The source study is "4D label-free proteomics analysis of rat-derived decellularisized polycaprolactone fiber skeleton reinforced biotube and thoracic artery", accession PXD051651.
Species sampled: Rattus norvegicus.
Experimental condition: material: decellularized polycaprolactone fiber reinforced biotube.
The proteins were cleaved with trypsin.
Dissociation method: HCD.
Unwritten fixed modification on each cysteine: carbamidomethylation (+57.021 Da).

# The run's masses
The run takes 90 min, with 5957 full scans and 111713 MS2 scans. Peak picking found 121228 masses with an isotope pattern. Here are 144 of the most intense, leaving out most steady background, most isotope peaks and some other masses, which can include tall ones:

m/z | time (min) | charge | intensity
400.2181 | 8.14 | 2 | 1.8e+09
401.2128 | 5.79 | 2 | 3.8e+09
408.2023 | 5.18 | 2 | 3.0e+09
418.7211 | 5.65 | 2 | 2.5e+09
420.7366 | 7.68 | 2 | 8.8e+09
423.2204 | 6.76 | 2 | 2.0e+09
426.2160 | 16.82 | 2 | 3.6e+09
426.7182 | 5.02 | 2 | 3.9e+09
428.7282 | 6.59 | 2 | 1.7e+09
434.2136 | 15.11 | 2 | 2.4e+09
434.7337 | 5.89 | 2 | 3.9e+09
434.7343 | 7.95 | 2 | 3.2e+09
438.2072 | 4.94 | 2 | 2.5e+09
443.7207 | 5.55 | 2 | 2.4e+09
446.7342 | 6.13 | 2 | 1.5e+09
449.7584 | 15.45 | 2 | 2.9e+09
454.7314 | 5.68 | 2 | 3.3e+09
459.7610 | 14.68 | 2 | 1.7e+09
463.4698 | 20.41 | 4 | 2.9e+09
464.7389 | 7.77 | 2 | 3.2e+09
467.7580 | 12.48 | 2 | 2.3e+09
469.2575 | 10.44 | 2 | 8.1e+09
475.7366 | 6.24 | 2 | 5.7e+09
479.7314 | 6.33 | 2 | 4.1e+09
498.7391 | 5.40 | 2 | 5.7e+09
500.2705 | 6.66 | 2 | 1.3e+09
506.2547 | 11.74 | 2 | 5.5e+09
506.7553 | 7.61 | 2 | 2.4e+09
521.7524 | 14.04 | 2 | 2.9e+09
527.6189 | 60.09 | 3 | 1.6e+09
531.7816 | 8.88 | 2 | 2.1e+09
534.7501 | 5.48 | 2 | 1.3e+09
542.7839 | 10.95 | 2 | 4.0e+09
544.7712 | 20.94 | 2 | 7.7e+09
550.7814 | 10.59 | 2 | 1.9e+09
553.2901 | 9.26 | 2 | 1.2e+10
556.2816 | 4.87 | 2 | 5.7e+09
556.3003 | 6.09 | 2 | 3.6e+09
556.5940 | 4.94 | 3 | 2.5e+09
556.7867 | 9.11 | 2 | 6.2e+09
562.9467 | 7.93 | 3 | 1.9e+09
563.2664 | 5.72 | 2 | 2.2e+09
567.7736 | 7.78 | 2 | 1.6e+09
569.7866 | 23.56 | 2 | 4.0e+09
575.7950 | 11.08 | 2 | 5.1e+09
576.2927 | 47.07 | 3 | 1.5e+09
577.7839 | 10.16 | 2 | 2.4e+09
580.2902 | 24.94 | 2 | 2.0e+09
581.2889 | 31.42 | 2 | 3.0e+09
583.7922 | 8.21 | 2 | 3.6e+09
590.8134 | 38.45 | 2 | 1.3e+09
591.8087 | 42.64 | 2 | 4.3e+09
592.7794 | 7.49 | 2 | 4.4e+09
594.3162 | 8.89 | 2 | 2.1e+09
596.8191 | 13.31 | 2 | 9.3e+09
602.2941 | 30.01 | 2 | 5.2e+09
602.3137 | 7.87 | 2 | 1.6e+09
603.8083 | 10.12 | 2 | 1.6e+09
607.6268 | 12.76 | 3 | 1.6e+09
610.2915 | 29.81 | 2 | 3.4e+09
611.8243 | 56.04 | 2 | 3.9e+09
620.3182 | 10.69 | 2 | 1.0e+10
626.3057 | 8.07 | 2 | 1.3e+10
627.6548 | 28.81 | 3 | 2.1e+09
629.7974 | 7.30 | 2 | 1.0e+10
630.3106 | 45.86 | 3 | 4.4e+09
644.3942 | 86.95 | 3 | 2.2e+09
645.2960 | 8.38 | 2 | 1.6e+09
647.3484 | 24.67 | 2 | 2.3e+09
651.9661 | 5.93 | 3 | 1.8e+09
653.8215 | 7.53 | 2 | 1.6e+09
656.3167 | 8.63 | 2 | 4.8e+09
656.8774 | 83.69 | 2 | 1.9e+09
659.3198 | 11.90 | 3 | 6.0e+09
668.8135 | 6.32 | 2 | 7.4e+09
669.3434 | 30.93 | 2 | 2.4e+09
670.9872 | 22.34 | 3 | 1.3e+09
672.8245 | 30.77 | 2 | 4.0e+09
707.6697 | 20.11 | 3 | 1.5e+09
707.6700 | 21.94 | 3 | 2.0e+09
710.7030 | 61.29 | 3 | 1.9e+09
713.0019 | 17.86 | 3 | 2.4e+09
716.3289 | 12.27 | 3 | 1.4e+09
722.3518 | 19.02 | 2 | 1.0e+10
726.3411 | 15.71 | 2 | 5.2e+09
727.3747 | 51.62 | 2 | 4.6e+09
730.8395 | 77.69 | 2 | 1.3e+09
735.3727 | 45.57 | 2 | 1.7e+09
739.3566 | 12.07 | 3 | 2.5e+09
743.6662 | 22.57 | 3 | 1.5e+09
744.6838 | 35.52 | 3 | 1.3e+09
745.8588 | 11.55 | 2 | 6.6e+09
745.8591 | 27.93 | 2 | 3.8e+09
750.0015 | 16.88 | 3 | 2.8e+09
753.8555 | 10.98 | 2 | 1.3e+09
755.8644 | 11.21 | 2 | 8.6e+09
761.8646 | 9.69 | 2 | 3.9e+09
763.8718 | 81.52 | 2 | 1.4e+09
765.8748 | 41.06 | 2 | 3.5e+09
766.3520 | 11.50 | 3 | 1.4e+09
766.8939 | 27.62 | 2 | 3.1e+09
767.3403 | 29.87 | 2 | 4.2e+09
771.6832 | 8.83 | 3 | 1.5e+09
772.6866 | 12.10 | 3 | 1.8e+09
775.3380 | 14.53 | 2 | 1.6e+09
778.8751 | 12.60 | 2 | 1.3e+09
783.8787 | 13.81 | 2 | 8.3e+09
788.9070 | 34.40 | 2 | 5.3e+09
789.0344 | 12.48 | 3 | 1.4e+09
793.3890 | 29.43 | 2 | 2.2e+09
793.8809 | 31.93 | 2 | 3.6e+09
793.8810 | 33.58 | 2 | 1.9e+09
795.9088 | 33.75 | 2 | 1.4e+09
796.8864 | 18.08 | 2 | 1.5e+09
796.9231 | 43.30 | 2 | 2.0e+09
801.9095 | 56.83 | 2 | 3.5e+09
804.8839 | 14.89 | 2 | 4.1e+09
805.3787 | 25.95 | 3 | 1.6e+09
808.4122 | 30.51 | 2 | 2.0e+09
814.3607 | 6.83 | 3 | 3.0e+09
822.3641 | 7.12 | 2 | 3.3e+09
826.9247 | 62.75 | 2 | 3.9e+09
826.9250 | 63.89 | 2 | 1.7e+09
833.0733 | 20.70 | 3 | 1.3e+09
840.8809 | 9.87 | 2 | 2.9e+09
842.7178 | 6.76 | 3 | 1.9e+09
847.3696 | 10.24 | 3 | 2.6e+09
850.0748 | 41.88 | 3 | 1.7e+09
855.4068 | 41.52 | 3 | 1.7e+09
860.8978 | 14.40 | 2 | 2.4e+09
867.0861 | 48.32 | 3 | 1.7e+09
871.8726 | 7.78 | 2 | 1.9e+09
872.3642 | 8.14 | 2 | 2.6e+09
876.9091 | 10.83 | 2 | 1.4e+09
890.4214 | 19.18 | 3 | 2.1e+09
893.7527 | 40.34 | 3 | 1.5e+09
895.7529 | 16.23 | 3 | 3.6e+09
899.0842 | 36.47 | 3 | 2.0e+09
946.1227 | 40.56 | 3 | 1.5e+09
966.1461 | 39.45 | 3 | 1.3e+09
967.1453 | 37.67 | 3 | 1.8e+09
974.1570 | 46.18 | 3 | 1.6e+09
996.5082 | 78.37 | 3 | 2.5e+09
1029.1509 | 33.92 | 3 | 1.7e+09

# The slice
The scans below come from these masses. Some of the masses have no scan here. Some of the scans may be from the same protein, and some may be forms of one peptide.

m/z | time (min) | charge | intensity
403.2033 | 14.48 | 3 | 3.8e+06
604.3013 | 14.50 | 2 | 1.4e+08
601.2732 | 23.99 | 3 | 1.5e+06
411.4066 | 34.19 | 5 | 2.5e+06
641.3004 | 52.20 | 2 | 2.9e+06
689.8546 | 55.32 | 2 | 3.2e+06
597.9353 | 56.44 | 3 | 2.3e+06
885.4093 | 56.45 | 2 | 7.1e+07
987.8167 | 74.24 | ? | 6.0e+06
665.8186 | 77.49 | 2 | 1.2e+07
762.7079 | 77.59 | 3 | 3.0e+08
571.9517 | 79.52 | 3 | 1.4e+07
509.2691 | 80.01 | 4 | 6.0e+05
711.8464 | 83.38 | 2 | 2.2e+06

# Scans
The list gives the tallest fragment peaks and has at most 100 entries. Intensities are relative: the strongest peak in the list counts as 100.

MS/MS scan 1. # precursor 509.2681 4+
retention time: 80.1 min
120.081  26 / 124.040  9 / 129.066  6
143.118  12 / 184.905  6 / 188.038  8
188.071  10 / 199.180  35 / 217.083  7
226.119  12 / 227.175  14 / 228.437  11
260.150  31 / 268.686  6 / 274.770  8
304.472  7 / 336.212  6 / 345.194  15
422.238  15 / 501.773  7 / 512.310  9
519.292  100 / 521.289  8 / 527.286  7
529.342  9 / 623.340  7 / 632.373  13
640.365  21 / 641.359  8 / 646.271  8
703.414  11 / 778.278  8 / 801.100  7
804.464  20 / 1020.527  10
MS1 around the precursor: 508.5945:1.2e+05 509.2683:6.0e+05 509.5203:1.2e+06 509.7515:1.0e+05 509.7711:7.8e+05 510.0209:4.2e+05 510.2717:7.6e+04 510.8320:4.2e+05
Peptide: IIGLDQVAGM[+15.9949]SETALPGAFK (confidence 90%)
From: Myosin-9 (Myh9, Q62812)
Peak identities:
120.081 → imm. F
129.066 → internal AG
199.180 → a(2)
217.083 → internal SE
226.119 → internal PGA
227.175 → b(2)
260.150 → y(5)^2+
422.238 → y(4)
501.773 → y(10)-H2O^2+
512.310 → b(5)
519.292 → y(5)
623.340 → b(6)-NH3
632.373 → y(6)
640.365 → b(6)
703.414 → y(7)
804.464 → y(8)
1020.527 → y(10)

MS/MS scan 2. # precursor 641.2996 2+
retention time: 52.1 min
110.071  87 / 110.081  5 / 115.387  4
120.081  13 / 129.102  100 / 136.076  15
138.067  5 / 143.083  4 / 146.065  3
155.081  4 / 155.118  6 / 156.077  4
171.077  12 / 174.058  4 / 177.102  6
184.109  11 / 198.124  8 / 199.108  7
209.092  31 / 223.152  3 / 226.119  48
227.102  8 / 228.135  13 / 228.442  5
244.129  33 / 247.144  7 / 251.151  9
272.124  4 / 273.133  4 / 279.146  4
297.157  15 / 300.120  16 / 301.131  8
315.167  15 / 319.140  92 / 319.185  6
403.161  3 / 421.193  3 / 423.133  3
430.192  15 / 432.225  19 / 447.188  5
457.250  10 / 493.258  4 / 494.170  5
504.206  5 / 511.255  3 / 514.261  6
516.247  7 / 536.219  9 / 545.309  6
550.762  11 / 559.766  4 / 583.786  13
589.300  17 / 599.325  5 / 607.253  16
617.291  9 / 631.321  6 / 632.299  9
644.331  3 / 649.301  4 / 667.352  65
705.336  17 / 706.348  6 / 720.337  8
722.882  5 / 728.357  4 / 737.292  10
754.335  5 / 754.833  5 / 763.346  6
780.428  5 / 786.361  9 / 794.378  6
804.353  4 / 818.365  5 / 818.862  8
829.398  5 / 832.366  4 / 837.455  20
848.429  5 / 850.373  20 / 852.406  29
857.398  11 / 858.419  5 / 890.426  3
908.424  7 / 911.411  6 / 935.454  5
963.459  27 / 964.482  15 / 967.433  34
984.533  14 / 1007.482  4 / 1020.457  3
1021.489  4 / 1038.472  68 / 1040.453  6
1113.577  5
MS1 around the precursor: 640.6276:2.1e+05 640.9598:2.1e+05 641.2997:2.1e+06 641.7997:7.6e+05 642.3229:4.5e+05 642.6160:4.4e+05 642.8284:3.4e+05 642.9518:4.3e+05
Peptide: DKADFCIIHY (confidence 99%)
From: Myosin-9 (Myh9, Q62812) (or a close relative)
Peak identities:
110.071 → imm. H
120.081 → imm. F
136.076 → imm. Y
226.119 → b(2)-H2O
227.102 → b(2)-NH3
244.129 → b(2)
251.151 → internal IH
297.157 → b(3)-H2O
301.131 → y(2)-H2O
315.167 → b(3)
319.140 → y(2)
421.193 → internal FCI
423.133 → internal DFC
430.192 → b(4)
432.225 → y(3)
494.170 → internal ADFC
536.219 → internal DFCI
545.309 → y(4)
550.762 → b(9)^2+
583.786 → y(9)^2+
632.299 → prec-H2O^2+
705.336 → y(5)
737.292 → b(6)
832.366 → b(7)-H2O
850.373 → b(7)
852.406 → y(6)
963.459 → b(8)
967.433 → y(7)
1020.457 → y(8)-H2O
1038.472 → y(8)

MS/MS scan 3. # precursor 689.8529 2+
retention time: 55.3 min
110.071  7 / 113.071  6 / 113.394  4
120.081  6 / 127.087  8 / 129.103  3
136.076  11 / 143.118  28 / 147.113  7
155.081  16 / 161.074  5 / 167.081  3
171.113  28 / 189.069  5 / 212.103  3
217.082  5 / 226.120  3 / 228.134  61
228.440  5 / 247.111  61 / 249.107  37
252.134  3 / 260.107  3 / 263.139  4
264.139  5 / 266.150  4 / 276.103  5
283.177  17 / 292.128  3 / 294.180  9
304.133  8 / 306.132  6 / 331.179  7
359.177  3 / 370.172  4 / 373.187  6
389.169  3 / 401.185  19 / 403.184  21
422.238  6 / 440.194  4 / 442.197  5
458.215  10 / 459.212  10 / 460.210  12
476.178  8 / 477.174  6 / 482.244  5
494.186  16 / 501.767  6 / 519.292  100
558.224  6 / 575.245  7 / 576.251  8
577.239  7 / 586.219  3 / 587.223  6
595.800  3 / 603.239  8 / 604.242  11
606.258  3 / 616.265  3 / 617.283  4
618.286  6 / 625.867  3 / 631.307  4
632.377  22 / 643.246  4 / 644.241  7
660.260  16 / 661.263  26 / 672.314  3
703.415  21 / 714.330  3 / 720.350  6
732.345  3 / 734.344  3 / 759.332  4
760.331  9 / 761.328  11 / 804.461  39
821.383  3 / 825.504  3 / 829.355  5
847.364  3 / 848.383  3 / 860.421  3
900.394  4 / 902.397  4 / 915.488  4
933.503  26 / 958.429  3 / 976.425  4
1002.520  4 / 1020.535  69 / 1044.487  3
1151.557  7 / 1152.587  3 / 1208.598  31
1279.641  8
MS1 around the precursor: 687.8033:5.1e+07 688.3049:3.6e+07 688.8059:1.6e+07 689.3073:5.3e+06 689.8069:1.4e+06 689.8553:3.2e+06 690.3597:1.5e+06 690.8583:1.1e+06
Compared with scan 1, this peptide measures about 655.35 Da lighter. The peaks in common include that scan's y(4), y(5), y(6), y(7), y(8) and y(10).
Peptide: VAGMSETALPGAFK (confidence 99%)
From: Myosin-9 (Myh9, Q62812)
Peak identities:
120.081 → imm. F
127.087 → internal PG-CO
129.103 → y(1)-H2O
143.118 → a(2)
147.113 → y(1)
155.081 → internal PG
161.074 → internal GM-CO
171.113 → b(2)
189.069 → internal GM
217.082 → internal SE
226.120 → internal PGA
228.134 → b(3)
260.107 → internal AGM
276.103 → internal GMS
294.180 → y(2)
331.179 → a(4)
359.177 → b(4)
373.187 → internal PGAF
389.169 → internal SETA
422.238 → y(4)
501.767 → y(10)-H2O^2+
519.292 → y(5)
575.245 → b(6)
595.800 → y(12)-H2O^2+
632.377 → y(6)
703.415 → y(7)
804.461 → y(8)
860.421 → b(9)
915.488 → y(9)-H2O
933.503 → y(9)
1002.520 → y(10)-H2O
1020.535 → y(10)
1208.598 → y(12)
1279.641 → y(13)

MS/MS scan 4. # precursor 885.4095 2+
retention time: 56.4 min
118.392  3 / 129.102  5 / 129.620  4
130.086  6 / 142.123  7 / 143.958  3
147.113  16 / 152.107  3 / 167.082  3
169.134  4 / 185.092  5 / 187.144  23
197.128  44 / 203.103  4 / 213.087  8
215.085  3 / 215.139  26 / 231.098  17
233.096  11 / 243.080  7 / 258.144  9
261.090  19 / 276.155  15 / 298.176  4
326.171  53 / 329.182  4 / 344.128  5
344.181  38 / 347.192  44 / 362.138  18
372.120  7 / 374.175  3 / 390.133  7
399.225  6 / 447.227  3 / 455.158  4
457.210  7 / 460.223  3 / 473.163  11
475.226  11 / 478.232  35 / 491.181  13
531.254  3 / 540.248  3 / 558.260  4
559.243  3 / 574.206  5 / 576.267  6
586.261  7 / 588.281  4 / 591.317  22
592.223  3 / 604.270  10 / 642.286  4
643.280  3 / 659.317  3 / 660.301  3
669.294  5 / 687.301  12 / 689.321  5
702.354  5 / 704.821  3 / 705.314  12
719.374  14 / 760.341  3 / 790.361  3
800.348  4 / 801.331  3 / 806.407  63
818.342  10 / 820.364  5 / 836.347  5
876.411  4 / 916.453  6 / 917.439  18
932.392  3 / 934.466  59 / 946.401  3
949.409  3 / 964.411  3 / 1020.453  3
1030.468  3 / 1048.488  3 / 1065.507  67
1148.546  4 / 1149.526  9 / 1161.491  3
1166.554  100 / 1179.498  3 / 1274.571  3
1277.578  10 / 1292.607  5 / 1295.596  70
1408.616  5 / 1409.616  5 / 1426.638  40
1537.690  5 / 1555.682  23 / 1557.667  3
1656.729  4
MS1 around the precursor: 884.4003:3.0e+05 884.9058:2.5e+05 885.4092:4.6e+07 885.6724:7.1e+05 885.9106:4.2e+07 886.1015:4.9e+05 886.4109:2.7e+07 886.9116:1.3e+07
Peptide: LTEMETMQSQLMAEK (confidence 99%)
From: Myosin-9 (Myh9, Q62812)
Peak identities:
129.102 → y(1)-H2O
130.086 → y(1)-NH3
147.113 → y(1)
187.144 → a(2)
197.128 → b(2)-H2O
203.103 → internal TE-CO
213.087 → internal TE-H2O
215.085 → internal TM-H2O
215.139 → b(2)
231.098 → internal TE
233.096 → internal TM
243.080 → internal EM-H2O
258.144 → y(2)-H2O
261.090 → internal EM
276.155 → y(2)
326.171 → b(3)-H2O
329.182 → y(3)-H2O
344.128 → internal TEM-H2O
344.181 → b(3)
347.192 → y(3)
362.138 → internal TEM
372.120 → internal EME-H2O
390.133 → internal EME
447.227 → a(4)
457.210 → b(4)-H2O
460.223 → y(4)-H2O
475.226 → b(4)
478.232 → y(4)
491.181 → internal TEME
576.267 → a(5)
591.317 → y(5)
604.270 → b(5)
687.301 → b(6)-H2O
702.354 → y(6)-NH3
704.821 → y(12)-H2O^2+
705.314 → b(6)
719.374 → y(6)
806.407 → y(7)
818.342 → b(7)-H2O
836.347 → b(7)
876.411 → prec-H2O^2+
916.453 → y(8)-H2O
917.439 → y(8)-NH3
934.466 → y(8)
946.401 → b(8)-H2O
964.411 → b(8)
1048.488 → y(9)-NH3
1065.507 → y(9)
1148.546 → y(10)-H2O
1149.526 → y(10)-NH3
1161.491 → b(10)-H2O
1166.554 → y(10)
1179.498 → b(10)
1274.571 → b(11)-H2O
1277.578 → y(11)-H2O
1295.596 → y(11)
1408.616 → y(12)-H2O
1409.616 → y(12)-NH3
1426.638 → y(12)
1555.682 → y(13)
1656.729 → y(14)

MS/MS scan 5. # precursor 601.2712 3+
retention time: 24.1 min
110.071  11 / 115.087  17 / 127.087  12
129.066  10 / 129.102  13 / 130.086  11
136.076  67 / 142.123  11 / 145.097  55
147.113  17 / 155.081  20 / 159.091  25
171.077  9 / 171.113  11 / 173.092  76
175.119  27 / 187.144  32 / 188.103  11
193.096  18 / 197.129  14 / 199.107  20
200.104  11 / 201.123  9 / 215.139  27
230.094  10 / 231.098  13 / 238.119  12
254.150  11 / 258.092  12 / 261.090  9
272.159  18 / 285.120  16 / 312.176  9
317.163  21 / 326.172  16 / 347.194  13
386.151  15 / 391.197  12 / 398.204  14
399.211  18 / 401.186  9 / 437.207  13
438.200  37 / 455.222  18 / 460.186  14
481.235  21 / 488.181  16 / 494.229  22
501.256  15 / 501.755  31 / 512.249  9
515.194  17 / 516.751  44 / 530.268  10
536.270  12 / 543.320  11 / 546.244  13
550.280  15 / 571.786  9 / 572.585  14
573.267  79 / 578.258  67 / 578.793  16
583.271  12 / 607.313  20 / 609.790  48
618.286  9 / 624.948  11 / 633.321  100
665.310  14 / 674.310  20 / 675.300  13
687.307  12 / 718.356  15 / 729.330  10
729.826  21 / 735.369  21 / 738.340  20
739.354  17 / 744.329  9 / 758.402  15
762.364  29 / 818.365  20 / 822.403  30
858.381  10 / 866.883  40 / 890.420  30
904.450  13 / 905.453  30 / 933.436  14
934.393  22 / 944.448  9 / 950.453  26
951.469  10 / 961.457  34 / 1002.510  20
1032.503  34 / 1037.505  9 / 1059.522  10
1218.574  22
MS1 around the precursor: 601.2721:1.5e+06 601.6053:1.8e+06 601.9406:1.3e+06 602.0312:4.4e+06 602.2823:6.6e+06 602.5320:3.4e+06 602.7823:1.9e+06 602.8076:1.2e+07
Compared with scan 4, the neutral mass is about 31.99 Da heavier. Recurring here: scan 4's b(2), y(1) and y(3).
Peptide: LTEMETM[+15.9949]QSQLM[+15.9949]AEK (confidence 85%); else LTEM[+15.9949]ETMQSQLM[+15.9949]AEK (confidence 15%)
The peaks do not settle the modification site.
From: Myosin-9 (Myh9, Q62812)
Peak identities (first sequence):
129.102 → y(1)-H2O
130.086 → y(1)-NH3
147.113 → y(1)
187.144 → a(2)
197.129 → b(2)-H2O
215.139 → b(2)
326.172 → b(3)-H2O
347.194 → y(3)
494.229 → y(4)
607.313 → y(5)
687.307 → b(6)-H2O
729.826 → y(12)^2+
735.369 → y(6)
758.402 → y(7)-CH4SO
822.403 → y(7)
933.436 → y(8)-NH3
950.453 → y(8)
Probably mixed in: TAVTAAGTPCQEWAAQEPHSHR (4+, m/z 602.03): b(2) 173.092, y(1) 175.119, b(3) 272.159, y(2) 312.176, y(3) 399.211, y(4) 536.270, y(5) 633.321, y(6) 762.364, y(7) 890.420, y(8) 961.457, y(9) 1032.503, y(10) 1218.574

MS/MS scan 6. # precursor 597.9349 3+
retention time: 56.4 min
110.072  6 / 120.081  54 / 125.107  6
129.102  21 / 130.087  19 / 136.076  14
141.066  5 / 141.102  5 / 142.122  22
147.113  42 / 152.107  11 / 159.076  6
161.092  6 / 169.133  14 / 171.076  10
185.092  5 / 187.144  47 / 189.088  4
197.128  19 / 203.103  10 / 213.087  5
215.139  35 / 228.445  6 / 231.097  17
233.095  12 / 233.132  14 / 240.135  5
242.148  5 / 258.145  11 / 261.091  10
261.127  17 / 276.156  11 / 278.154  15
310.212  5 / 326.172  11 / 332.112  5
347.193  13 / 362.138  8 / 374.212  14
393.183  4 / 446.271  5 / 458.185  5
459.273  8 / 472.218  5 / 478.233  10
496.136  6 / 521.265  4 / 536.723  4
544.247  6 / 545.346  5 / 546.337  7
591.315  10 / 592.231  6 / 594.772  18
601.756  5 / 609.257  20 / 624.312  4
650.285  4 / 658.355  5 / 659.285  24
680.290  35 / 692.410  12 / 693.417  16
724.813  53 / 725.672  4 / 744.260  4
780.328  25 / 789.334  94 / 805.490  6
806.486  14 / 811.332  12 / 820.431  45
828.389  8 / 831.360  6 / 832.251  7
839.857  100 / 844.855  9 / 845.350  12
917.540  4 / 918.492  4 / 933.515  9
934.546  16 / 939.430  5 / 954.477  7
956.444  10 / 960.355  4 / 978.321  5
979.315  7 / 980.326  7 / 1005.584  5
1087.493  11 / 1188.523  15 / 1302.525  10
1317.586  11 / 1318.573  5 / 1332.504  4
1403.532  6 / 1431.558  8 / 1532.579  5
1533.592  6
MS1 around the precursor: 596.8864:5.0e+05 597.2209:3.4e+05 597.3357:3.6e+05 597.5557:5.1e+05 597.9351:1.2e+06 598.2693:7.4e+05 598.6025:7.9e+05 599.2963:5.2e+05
Peptide: no reliable match

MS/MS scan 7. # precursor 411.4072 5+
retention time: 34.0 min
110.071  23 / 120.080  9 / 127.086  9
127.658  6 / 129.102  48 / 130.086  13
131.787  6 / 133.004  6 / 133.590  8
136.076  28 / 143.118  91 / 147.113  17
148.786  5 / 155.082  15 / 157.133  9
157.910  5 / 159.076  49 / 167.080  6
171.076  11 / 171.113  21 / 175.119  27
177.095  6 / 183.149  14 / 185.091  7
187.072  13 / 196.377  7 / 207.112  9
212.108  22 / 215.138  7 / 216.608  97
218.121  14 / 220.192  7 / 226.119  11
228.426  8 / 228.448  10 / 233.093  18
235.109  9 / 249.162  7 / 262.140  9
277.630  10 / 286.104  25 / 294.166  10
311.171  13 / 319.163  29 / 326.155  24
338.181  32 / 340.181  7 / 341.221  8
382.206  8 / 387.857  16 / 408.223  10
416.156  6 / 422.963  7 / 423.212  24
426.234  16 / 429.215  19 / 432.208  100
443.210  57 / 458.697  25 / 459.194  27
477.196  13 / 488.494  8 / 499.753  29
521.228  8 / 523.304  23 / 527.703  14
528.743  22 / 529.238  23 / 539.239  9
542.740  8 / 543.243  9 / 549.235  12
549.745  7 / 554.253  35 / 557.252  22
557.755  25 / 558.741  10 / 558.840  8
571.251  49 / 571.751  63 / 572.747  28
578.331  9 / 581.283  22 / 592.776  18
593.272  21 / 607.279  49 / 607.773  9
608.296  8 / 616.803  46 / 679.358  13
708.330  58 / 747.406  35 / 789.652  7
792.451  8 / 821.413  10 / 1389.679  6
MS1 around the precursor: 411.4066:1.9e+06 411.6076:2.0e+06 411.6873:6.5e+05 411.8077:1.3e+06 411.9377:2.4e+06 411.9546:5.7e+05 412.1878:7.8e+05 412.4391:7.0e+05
Peptide: RHEMPPHIYAITDT[-18.0106]AYR (confidence 55%); else RHEMPPHIYAITD[-18.0106]TAYR (confidence 30%)
The peaks do not settle the modification site.
From: Myosin-9 (Myh9, Q62812)
Peak identities (first sequence):
110.071 → imm. H
136.076 → imm. Y
175.119 → y(1)
212.108 → b(3)^2+
277.630 → b(4)^2+
294.166 → b(2)
326.155 → b(5)^2+
338.181 → y(2)
387.857 → b(9)^3+
423.212 → b(3)
443.210 → b(7)^2+
499.753 → b(8)^2+
554.253 → b(4)
581.283 → b(9)^2+
607.279 → y(5)
616.803 → b(10)^2+
679.358 → internal PPHIYA
708.330 → y(6)
821.413 → y(7)

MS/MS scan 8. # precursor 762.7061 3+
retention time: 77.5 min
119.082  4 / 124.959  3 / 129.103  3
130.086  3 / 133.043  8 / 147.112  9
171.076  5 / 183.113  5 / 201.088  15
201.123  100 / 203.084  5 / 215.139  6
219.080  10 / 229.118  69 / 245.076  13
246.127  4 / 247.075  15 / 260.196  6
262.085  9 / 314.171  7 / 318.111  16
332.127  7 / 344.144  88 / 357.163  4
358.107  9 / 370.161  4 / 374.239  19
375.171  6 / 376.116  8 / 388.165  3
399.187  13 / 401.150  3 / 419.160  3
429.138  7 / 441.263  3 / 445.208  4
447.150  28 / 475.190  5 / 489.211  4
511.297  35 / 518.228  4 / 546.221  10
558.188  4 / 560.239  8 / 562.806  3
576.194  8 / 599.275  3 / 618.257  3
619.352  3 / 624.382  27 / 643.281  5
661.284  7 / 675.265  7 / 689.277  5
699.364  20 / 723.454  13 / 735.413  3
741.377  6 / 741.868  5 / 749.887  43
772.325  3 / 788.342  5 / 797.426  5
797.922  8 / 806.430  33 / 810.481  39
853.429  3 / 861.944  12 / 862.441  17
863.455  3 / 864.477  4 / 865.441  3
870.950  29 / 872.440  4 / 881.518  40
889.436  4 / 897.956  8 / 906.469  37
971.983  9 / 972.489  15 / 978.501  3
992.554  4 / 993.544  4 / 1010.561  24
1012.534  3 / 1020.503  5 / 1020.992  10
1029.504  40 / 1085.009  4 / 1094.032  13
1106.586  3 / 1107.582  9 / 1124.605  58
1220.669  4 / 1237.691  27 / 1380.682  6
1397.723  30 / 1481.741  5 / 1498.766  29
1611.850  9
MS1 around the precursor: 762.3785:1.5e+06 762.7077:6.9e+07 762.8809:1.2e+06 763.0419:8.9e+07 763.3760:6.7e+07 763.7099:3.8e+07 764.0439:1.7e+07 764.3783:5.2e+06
Peptide: VEDMAELTCLNEASVLHNLK (confidence 99%)
From: Myosin-9 (Myh9, Q62812) (or a close relative)
Peak identities:
129.103 → y(1)-H2O
130.086 → y(1)-NH3
133.043 → imm. C(cam)
147.112 → y(1)
201.088 → internal AE
201.123 → a(2)
203.084 → internal MA
215.139 → internal LT
219.080 → internal DM-CO
229.118 → b(2)
245.076 → internal ED
247.075 → internal DM
260.196 → y(2)
262.085 → internal TC
314.171 → internal AEL
318.111 → internal DMA
332.127 → internal MAE
344.144 → b(3)
358.107 → internal EDM-H2O
374.239 → y(3)
375.171 → internal LTC
376.116 → internal EDM
388.165 → internal CLN
441.263 → y(8)^2+
445.208 → internal MAEL
447.150 → internal EDMA
475.190 → b(4)
489.211 → internal TCLN
511.297 → y(4)
518.228 → a(5)
546.221 → b(5)
562.806 → y(10)^2+
619.352 → y(11)^2+
624.382 → y(5)
675.265 → b(6)
699.364 → y(12)^2+
723.454 → y(6)
741.377 → y(13)-NH3^2+
749.887 → y(13)^2+
788.342 → b(7)
797.426 → y(14)-H2O^2+
797.922 → y(14)-NH3^2+
806.430 → y(14)^2+
810.481 → y(7)
861.944 → y(15)-H2O^2+
862.441 → y(15)-NH3^2+
870.950 → y(15)^2+
881.518 → y(8)
897.956 → y(16)-NH3^2+
906.469 → y(16)^2+
971.983 → y(17)^2+
972.489 → y(17)^2+ 13C
992.554 → y(9)-H2O
993.544 → y(9)-NH3
1010.561 → y(9)
1020.503 → y(18)-H2O^2+
1020.992 → y(18)-NH3^2+
1029.504 → y(18)^2+
1085.009 → y(19)-H2O^2+
1094.032 → y(19)^2+
1106.586 → y(10)-H2O
1107.582 → y(10)-NH3
1124.605 → y(10)
1220.669 → y(11)-NH3
1237.691 → y(11)
1380.682 → y(12)-NH3
1397.723 → y(12)
1481.741 → y(13)-NH3
1498.766 → y(13)
1611.850 → y(14)

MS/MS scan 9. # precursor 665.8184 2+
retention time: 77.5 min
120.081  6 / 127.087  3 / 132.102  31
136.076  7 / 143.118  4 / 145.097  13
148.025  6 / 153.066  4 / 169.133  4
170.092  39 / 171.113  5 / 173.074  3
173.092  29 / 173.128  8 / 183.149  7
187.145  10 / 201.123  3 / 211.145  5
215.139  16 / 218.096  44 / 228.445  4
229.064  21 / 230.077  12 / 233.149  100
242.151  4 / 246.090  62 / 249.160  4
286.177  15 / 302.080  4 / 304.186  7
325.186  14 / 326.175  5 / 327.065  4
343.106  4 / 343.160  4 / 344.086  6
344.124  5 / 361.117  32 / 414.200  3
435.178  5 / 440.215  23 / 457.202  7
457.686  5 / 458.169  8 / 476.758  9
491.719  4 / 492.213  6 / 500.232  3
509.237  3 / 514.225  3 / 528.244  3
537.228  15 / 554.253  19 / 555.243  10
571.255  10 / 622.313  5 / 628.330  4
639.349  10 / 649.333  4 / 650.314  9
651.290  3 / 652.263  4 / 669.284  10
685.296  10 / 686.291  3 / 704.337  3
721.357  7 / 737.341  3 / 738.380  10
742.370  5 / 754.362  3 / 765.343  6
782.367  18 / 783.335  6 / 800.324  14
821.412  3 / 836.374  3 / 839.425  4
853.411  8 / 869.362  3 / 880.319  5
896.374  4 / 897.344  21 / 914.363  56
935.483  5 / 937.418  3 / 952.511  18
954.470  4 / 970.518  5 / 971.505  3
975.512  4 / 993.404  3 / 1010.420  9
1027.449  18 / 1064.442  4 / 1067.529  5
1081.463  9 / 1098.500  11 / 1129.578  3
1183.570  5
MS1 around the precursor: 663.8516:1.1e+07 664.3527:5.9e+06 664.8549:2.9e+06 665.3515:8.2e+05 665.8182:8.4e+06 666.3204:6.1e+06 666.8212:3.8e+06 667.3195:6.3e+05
Peptide: NMDPLNDNIATL (confidence 99%)
From: Myosin-9 (Myh9, Q62812)
Peak identities:
132.102 → y(1)
145.097 → internal AT-CO
173.092 → internal AT
183.149 → internal PL-CO
211.145 → internal PL
215.139 → y(2)-H2O
218.096 → a(2)
229.064 → b(2)-NH3
230.077 → internal ND
233.149 → y(2)
246.090 → b(2)
286.177 → y(3)-H2O
304.186 → y(3)
325.186 → internal PLN
343.106 → b(3)-H2O
343.160 → internal LND
344.086 → b(3)-NH3
361.117 → b(3)
414.200 → internal DNIA
440.215 → internal DPLN
457.202 → internal LNDN
458.169 → b(4)
554.253 → internal PLNDN
571.255 → b(5)
628.330 → y(6)-H2O
685.296 → b(6)
742.370 → y(7)-H2O
800.324 → b(7)
897.344 → b(8)-NH3
914.363 → b(8)
952.511 → y(9)-H2O
970.518 → y(9)
1010.420 → b(9)-NH3
1027.449 → b(9)
1067.529 → y(10)-H2O
1081.463 → b(10)-NH3

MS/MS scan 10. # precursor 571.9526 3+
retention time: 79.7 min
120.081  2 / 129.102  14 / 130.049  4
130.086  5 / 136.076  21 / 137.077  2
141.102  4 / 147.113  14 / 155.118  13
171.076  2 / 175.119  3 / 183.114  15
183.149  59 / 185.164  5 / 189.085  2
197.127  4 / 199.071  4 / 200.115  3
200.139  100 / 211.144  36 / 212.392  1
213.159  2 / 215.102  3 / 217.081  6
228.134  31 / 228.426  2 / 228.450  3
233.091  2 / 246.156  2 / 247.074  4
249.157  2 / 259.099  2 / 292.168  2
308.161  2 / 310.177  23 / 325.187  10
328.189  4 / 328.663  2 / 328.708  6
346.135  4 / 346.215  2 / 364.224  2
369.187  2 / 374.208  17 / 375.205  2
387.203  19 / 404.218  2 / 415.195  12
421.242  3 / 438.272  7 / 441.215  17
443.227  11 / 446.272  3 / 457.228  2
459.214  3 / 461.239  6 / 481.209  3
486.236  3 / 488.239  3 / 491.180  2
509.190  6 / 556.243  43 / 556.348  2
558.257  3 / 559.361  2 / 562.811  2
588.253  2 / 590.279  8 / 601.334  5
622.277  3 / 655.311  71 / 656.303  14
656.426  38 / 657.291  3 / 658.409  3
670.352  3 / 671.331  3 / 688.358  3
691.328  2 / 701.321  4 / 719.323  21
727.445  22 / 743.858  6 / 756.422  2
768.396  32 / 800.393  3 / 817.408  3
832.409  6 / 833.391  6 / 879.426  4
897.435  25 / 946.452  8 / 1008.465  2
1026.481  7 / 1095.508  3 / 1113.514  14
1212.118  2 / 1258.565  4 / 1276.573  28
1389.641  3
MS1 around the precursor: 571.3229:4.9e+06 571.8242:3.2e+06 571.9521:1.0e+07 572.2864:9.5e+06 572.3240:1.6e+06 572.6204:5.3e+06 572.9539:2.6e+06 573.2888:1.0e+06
Peptide: NLPIYSEEIVDMYK (confidence 99%)
From: Myosin-9 (Myh9, Q62812)
Peak identities:
129.102 → y(1)-H2O
130.086 → y(1)-NH3
136.076 → imm. Y
147.113 → y(1)
183.149 → internal LP-CO
185.164 → internal IV-CO
189.085 → internal SE-CO
199.071 → internal SE-H2O
200.139 → a(2)
211.144 → internal LP
213.159 → internal IV
215.102 → internal VD
217.081 → internal SE
228.134 → b(2)
247.074 → internal DM
292.168 → y(2)-H2O
308.161 → b(3)-NH3
310.177 → y(2)
325.187 → b(3)
328.189 → internal IVD
374.208 → internal PIY
421.242 → b(4)-NH3
438.272 → b(4)
441.215 → y(3)
457.228 → internal EIVD
461.239 → internal PIYS
509.190 → internal YSEE
556.243 → y(4)
590.279 → internal PIYSE
601.334 → b(5)
655.311 → y(5)
670.352 → b(6)-H2O
719.323 → internal PIYSEE
743.858 → y(12)^2+
768.396 → y(6)
817.408 → b(7)
879.426 → y(7)-H2O
897.435 → y(7)
946.452 → b(8)
1008.465 → y(8)-H2O
1026.481 → y(8)
1095.508 → y(9)-H2O
1113.514 → y(9)
1258.565 → y(10)-H2O
1276.573 → y(10)

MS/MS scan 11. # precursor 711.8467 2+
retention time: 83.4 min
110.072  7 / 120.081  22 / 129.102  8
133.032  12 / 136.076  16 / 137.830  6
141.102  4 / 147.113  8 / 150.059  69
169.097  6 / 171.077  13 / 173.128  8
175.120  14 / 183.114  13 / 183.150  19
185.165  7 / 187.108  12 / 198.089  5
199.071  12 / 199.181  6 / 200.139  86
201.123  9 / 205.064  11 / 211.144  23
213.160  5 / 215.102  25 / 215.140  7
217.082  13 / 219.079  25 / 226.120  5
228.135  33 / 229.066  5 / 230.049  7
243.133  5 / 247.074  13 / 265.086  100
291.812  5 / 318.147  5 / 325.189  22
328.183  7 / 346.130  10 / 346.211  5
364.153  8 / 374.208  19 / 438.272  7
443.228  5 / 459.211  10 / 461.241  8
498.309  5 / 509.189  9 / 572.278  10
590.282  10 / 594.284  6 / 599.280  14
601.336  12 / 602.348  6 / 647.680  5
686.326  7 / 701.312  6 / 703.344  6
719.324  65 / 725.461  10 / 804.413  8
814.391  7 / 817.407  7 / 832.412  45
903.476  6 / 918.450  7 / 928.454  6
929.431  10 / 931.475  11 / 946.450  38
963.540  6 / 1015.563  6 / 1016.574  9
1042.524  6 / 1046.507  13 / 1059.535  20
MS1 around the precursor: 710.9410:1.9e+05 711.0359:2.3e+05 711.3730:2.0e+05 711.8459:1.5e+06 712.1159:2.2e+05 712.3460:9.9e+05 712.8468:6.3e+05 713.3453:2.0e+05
Compared with scan 10, the neutral mass is about 291.16 Da lighter. Shared peaks include that scan's b(2), b(3), b(4), b(5), b(7) and b(8). Moved by the same mass: scan 10's y(3) to 150.059 (y(1) here), y(4) to 265.086 (y(2) here), y(5) to 364.153 (y(3) here).
Peptide: NLPIYSEEIVDM (confidence 99%)
From: Myosin-9 (Myh9, Q62812)
Peak identities:
136.076 → imm. Y
150.059 → y(1)
183.150 → internal LP-CO
185.165 → internal IV-CO
187.108 → internal VD-CO
199.071 → internal SE-H2O
200.139 → a(2)
211.144 → internal LP
213.160 → internal IV
215.102 → internal VD
215.140 → internal EI-CO
217.082 → internal SE
228.135 → b(2)
243.133 → internal EI
247.074 → y(2)-H2O
265.086 → y(2)
325.189 → b(3)
364.153 → y(3)
374.208 → internal PIY
438.272 → b(4)
459.211 → internal SEEI
461.241 → internal PIYS
509.189 → internal YSEE
590.282 → internal PIYSE
601.336 → b(5)
719.324 → internal PIYSEE
817.407 → b(7)
929.431 → b(8)-NH3
946.450 → b(8)
1059.535 → b(9)

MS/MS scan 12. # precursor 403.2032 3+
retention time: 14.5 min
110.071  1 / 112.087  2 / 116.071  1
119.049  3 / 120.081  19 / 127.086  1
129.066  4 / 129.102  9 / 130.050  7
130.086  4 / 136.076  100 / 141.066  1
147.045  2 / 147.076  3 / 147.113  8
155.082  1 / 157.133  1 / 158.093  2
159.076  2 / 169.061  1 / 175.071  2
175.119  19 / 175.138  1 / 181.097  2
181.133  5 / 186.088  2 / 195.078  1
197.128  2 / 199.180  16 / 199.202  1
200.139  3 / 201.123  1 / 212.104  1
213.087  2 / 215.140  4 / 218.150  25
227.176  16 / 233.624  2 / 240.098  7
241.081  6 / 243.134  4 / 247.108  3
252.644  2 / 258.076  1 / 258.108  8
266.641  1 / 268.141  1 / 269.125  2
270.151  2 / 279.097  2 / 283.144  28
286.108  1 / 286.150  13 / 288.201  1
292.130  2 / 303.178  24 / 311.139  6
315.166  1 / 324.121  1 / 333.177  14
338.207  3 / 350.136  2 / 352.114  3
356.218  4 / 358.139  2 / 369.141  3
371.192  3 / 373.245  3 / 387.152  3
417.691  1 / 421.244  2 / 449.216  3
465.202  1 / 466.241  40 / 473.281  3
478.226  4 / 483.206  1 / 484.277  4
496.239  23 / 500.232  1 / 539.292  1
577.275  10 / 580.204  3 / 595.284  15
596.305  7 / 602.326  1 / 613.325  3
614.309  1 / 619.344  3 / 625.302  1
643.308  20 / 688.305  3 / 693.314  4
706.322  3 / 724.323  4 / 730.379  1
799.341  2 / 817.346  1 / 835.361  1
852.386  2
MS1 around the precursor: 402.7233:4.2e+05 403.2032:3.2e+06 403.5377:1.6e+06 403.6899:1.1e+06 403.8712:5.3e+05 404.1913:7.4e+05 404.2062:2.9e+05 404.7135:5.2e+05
Peptide: ILEQEEYQR (confidence 99%)
From: Myosin-9 (Myh9, Q62812) (or a close relative)
Peak identities:
112.087 → imm. R-NH3
136.076 → imm. Y
158.093 → y(1)-NH3
175.119 → y(1)
199.180 → a(2)
215.140 → internal LE-CO
227.176 → b(2)
233.624 → y(3)^2+
240.098 → internal EQ-H2O
243.134 → internal LE
258.108 → internal EQ
286.150 → y(2)-NH3
292.130 → internal YQ
303.178 → y(2)
338.207 → b(3)-H2O
356.218 → b(3)
369.141 → internal EQE-H2O
371.192 → internal LEQ
387.152 → internal EQE
417.691 → y(6)-H2O^2+
449.216 → y(3)-NH3
466.241 → y(3)
484.277 → b(4)
500.232 → internal LEQE
577.275 → y(4)-H2O
595.284 → y(4)
613.325 → b(5)
706.322 → y(5)-H2O
724.323 → y(5)
835.361 → y(6)-NH3
852.386 → y(6)

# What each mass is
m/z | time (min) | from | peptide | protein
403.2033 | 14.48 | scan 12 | ILEQEEYQR | Myh9 (or a close relative)
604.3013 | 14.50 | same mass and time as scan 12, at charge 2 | ILEQEEYQR | Myh9 (or a close relative)
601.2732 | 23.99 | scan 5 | LTEMETM[+15.9949]QSQLM[+15.9949]AEK (site uncertain) | Myh9
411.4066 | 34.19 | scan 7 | RHEMPPHIYAITDT[-18.0106]AYR (site uncertain) | Myh9
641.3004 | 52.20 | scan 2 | DKADFCIIHY | Myh9 (or a close relative)
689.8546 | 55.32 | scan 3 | VAGMSETALPGAFK | Myh9
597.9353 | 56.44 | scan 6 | no label | -
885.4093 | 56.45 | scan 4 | LTEMETMQSQLMAEK | Myh9
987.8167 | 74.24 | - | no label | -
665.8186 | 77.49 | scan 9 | NMDPLNDNIATL | Myh9
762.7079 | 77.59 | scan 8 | VEDMAELTCLNEASVLHNLK | Myh9 (or a close relative)
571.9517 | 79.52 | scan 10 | NLPIYSEEIVDMYK | Myh9
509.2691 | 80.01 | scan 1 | IIGLDQVAGM[+15.9949]SETALPGAFK | Myh9
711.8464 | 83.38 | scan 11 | NLPIYSEEIVDM | Myh9

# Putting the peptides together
- Scans 1, 2, 3, 4, 5, 7, 8, 9, 10, 11 and 12: 10 peptides of Myosin-9 (Myh9, Q62812). These scans cover residues 83-102, 126-139, 143-159, 486-494, 564-573, 588-599, 618-637 and 868-882 of its 1961 residues. 3 of the peptides could also come from a close relative.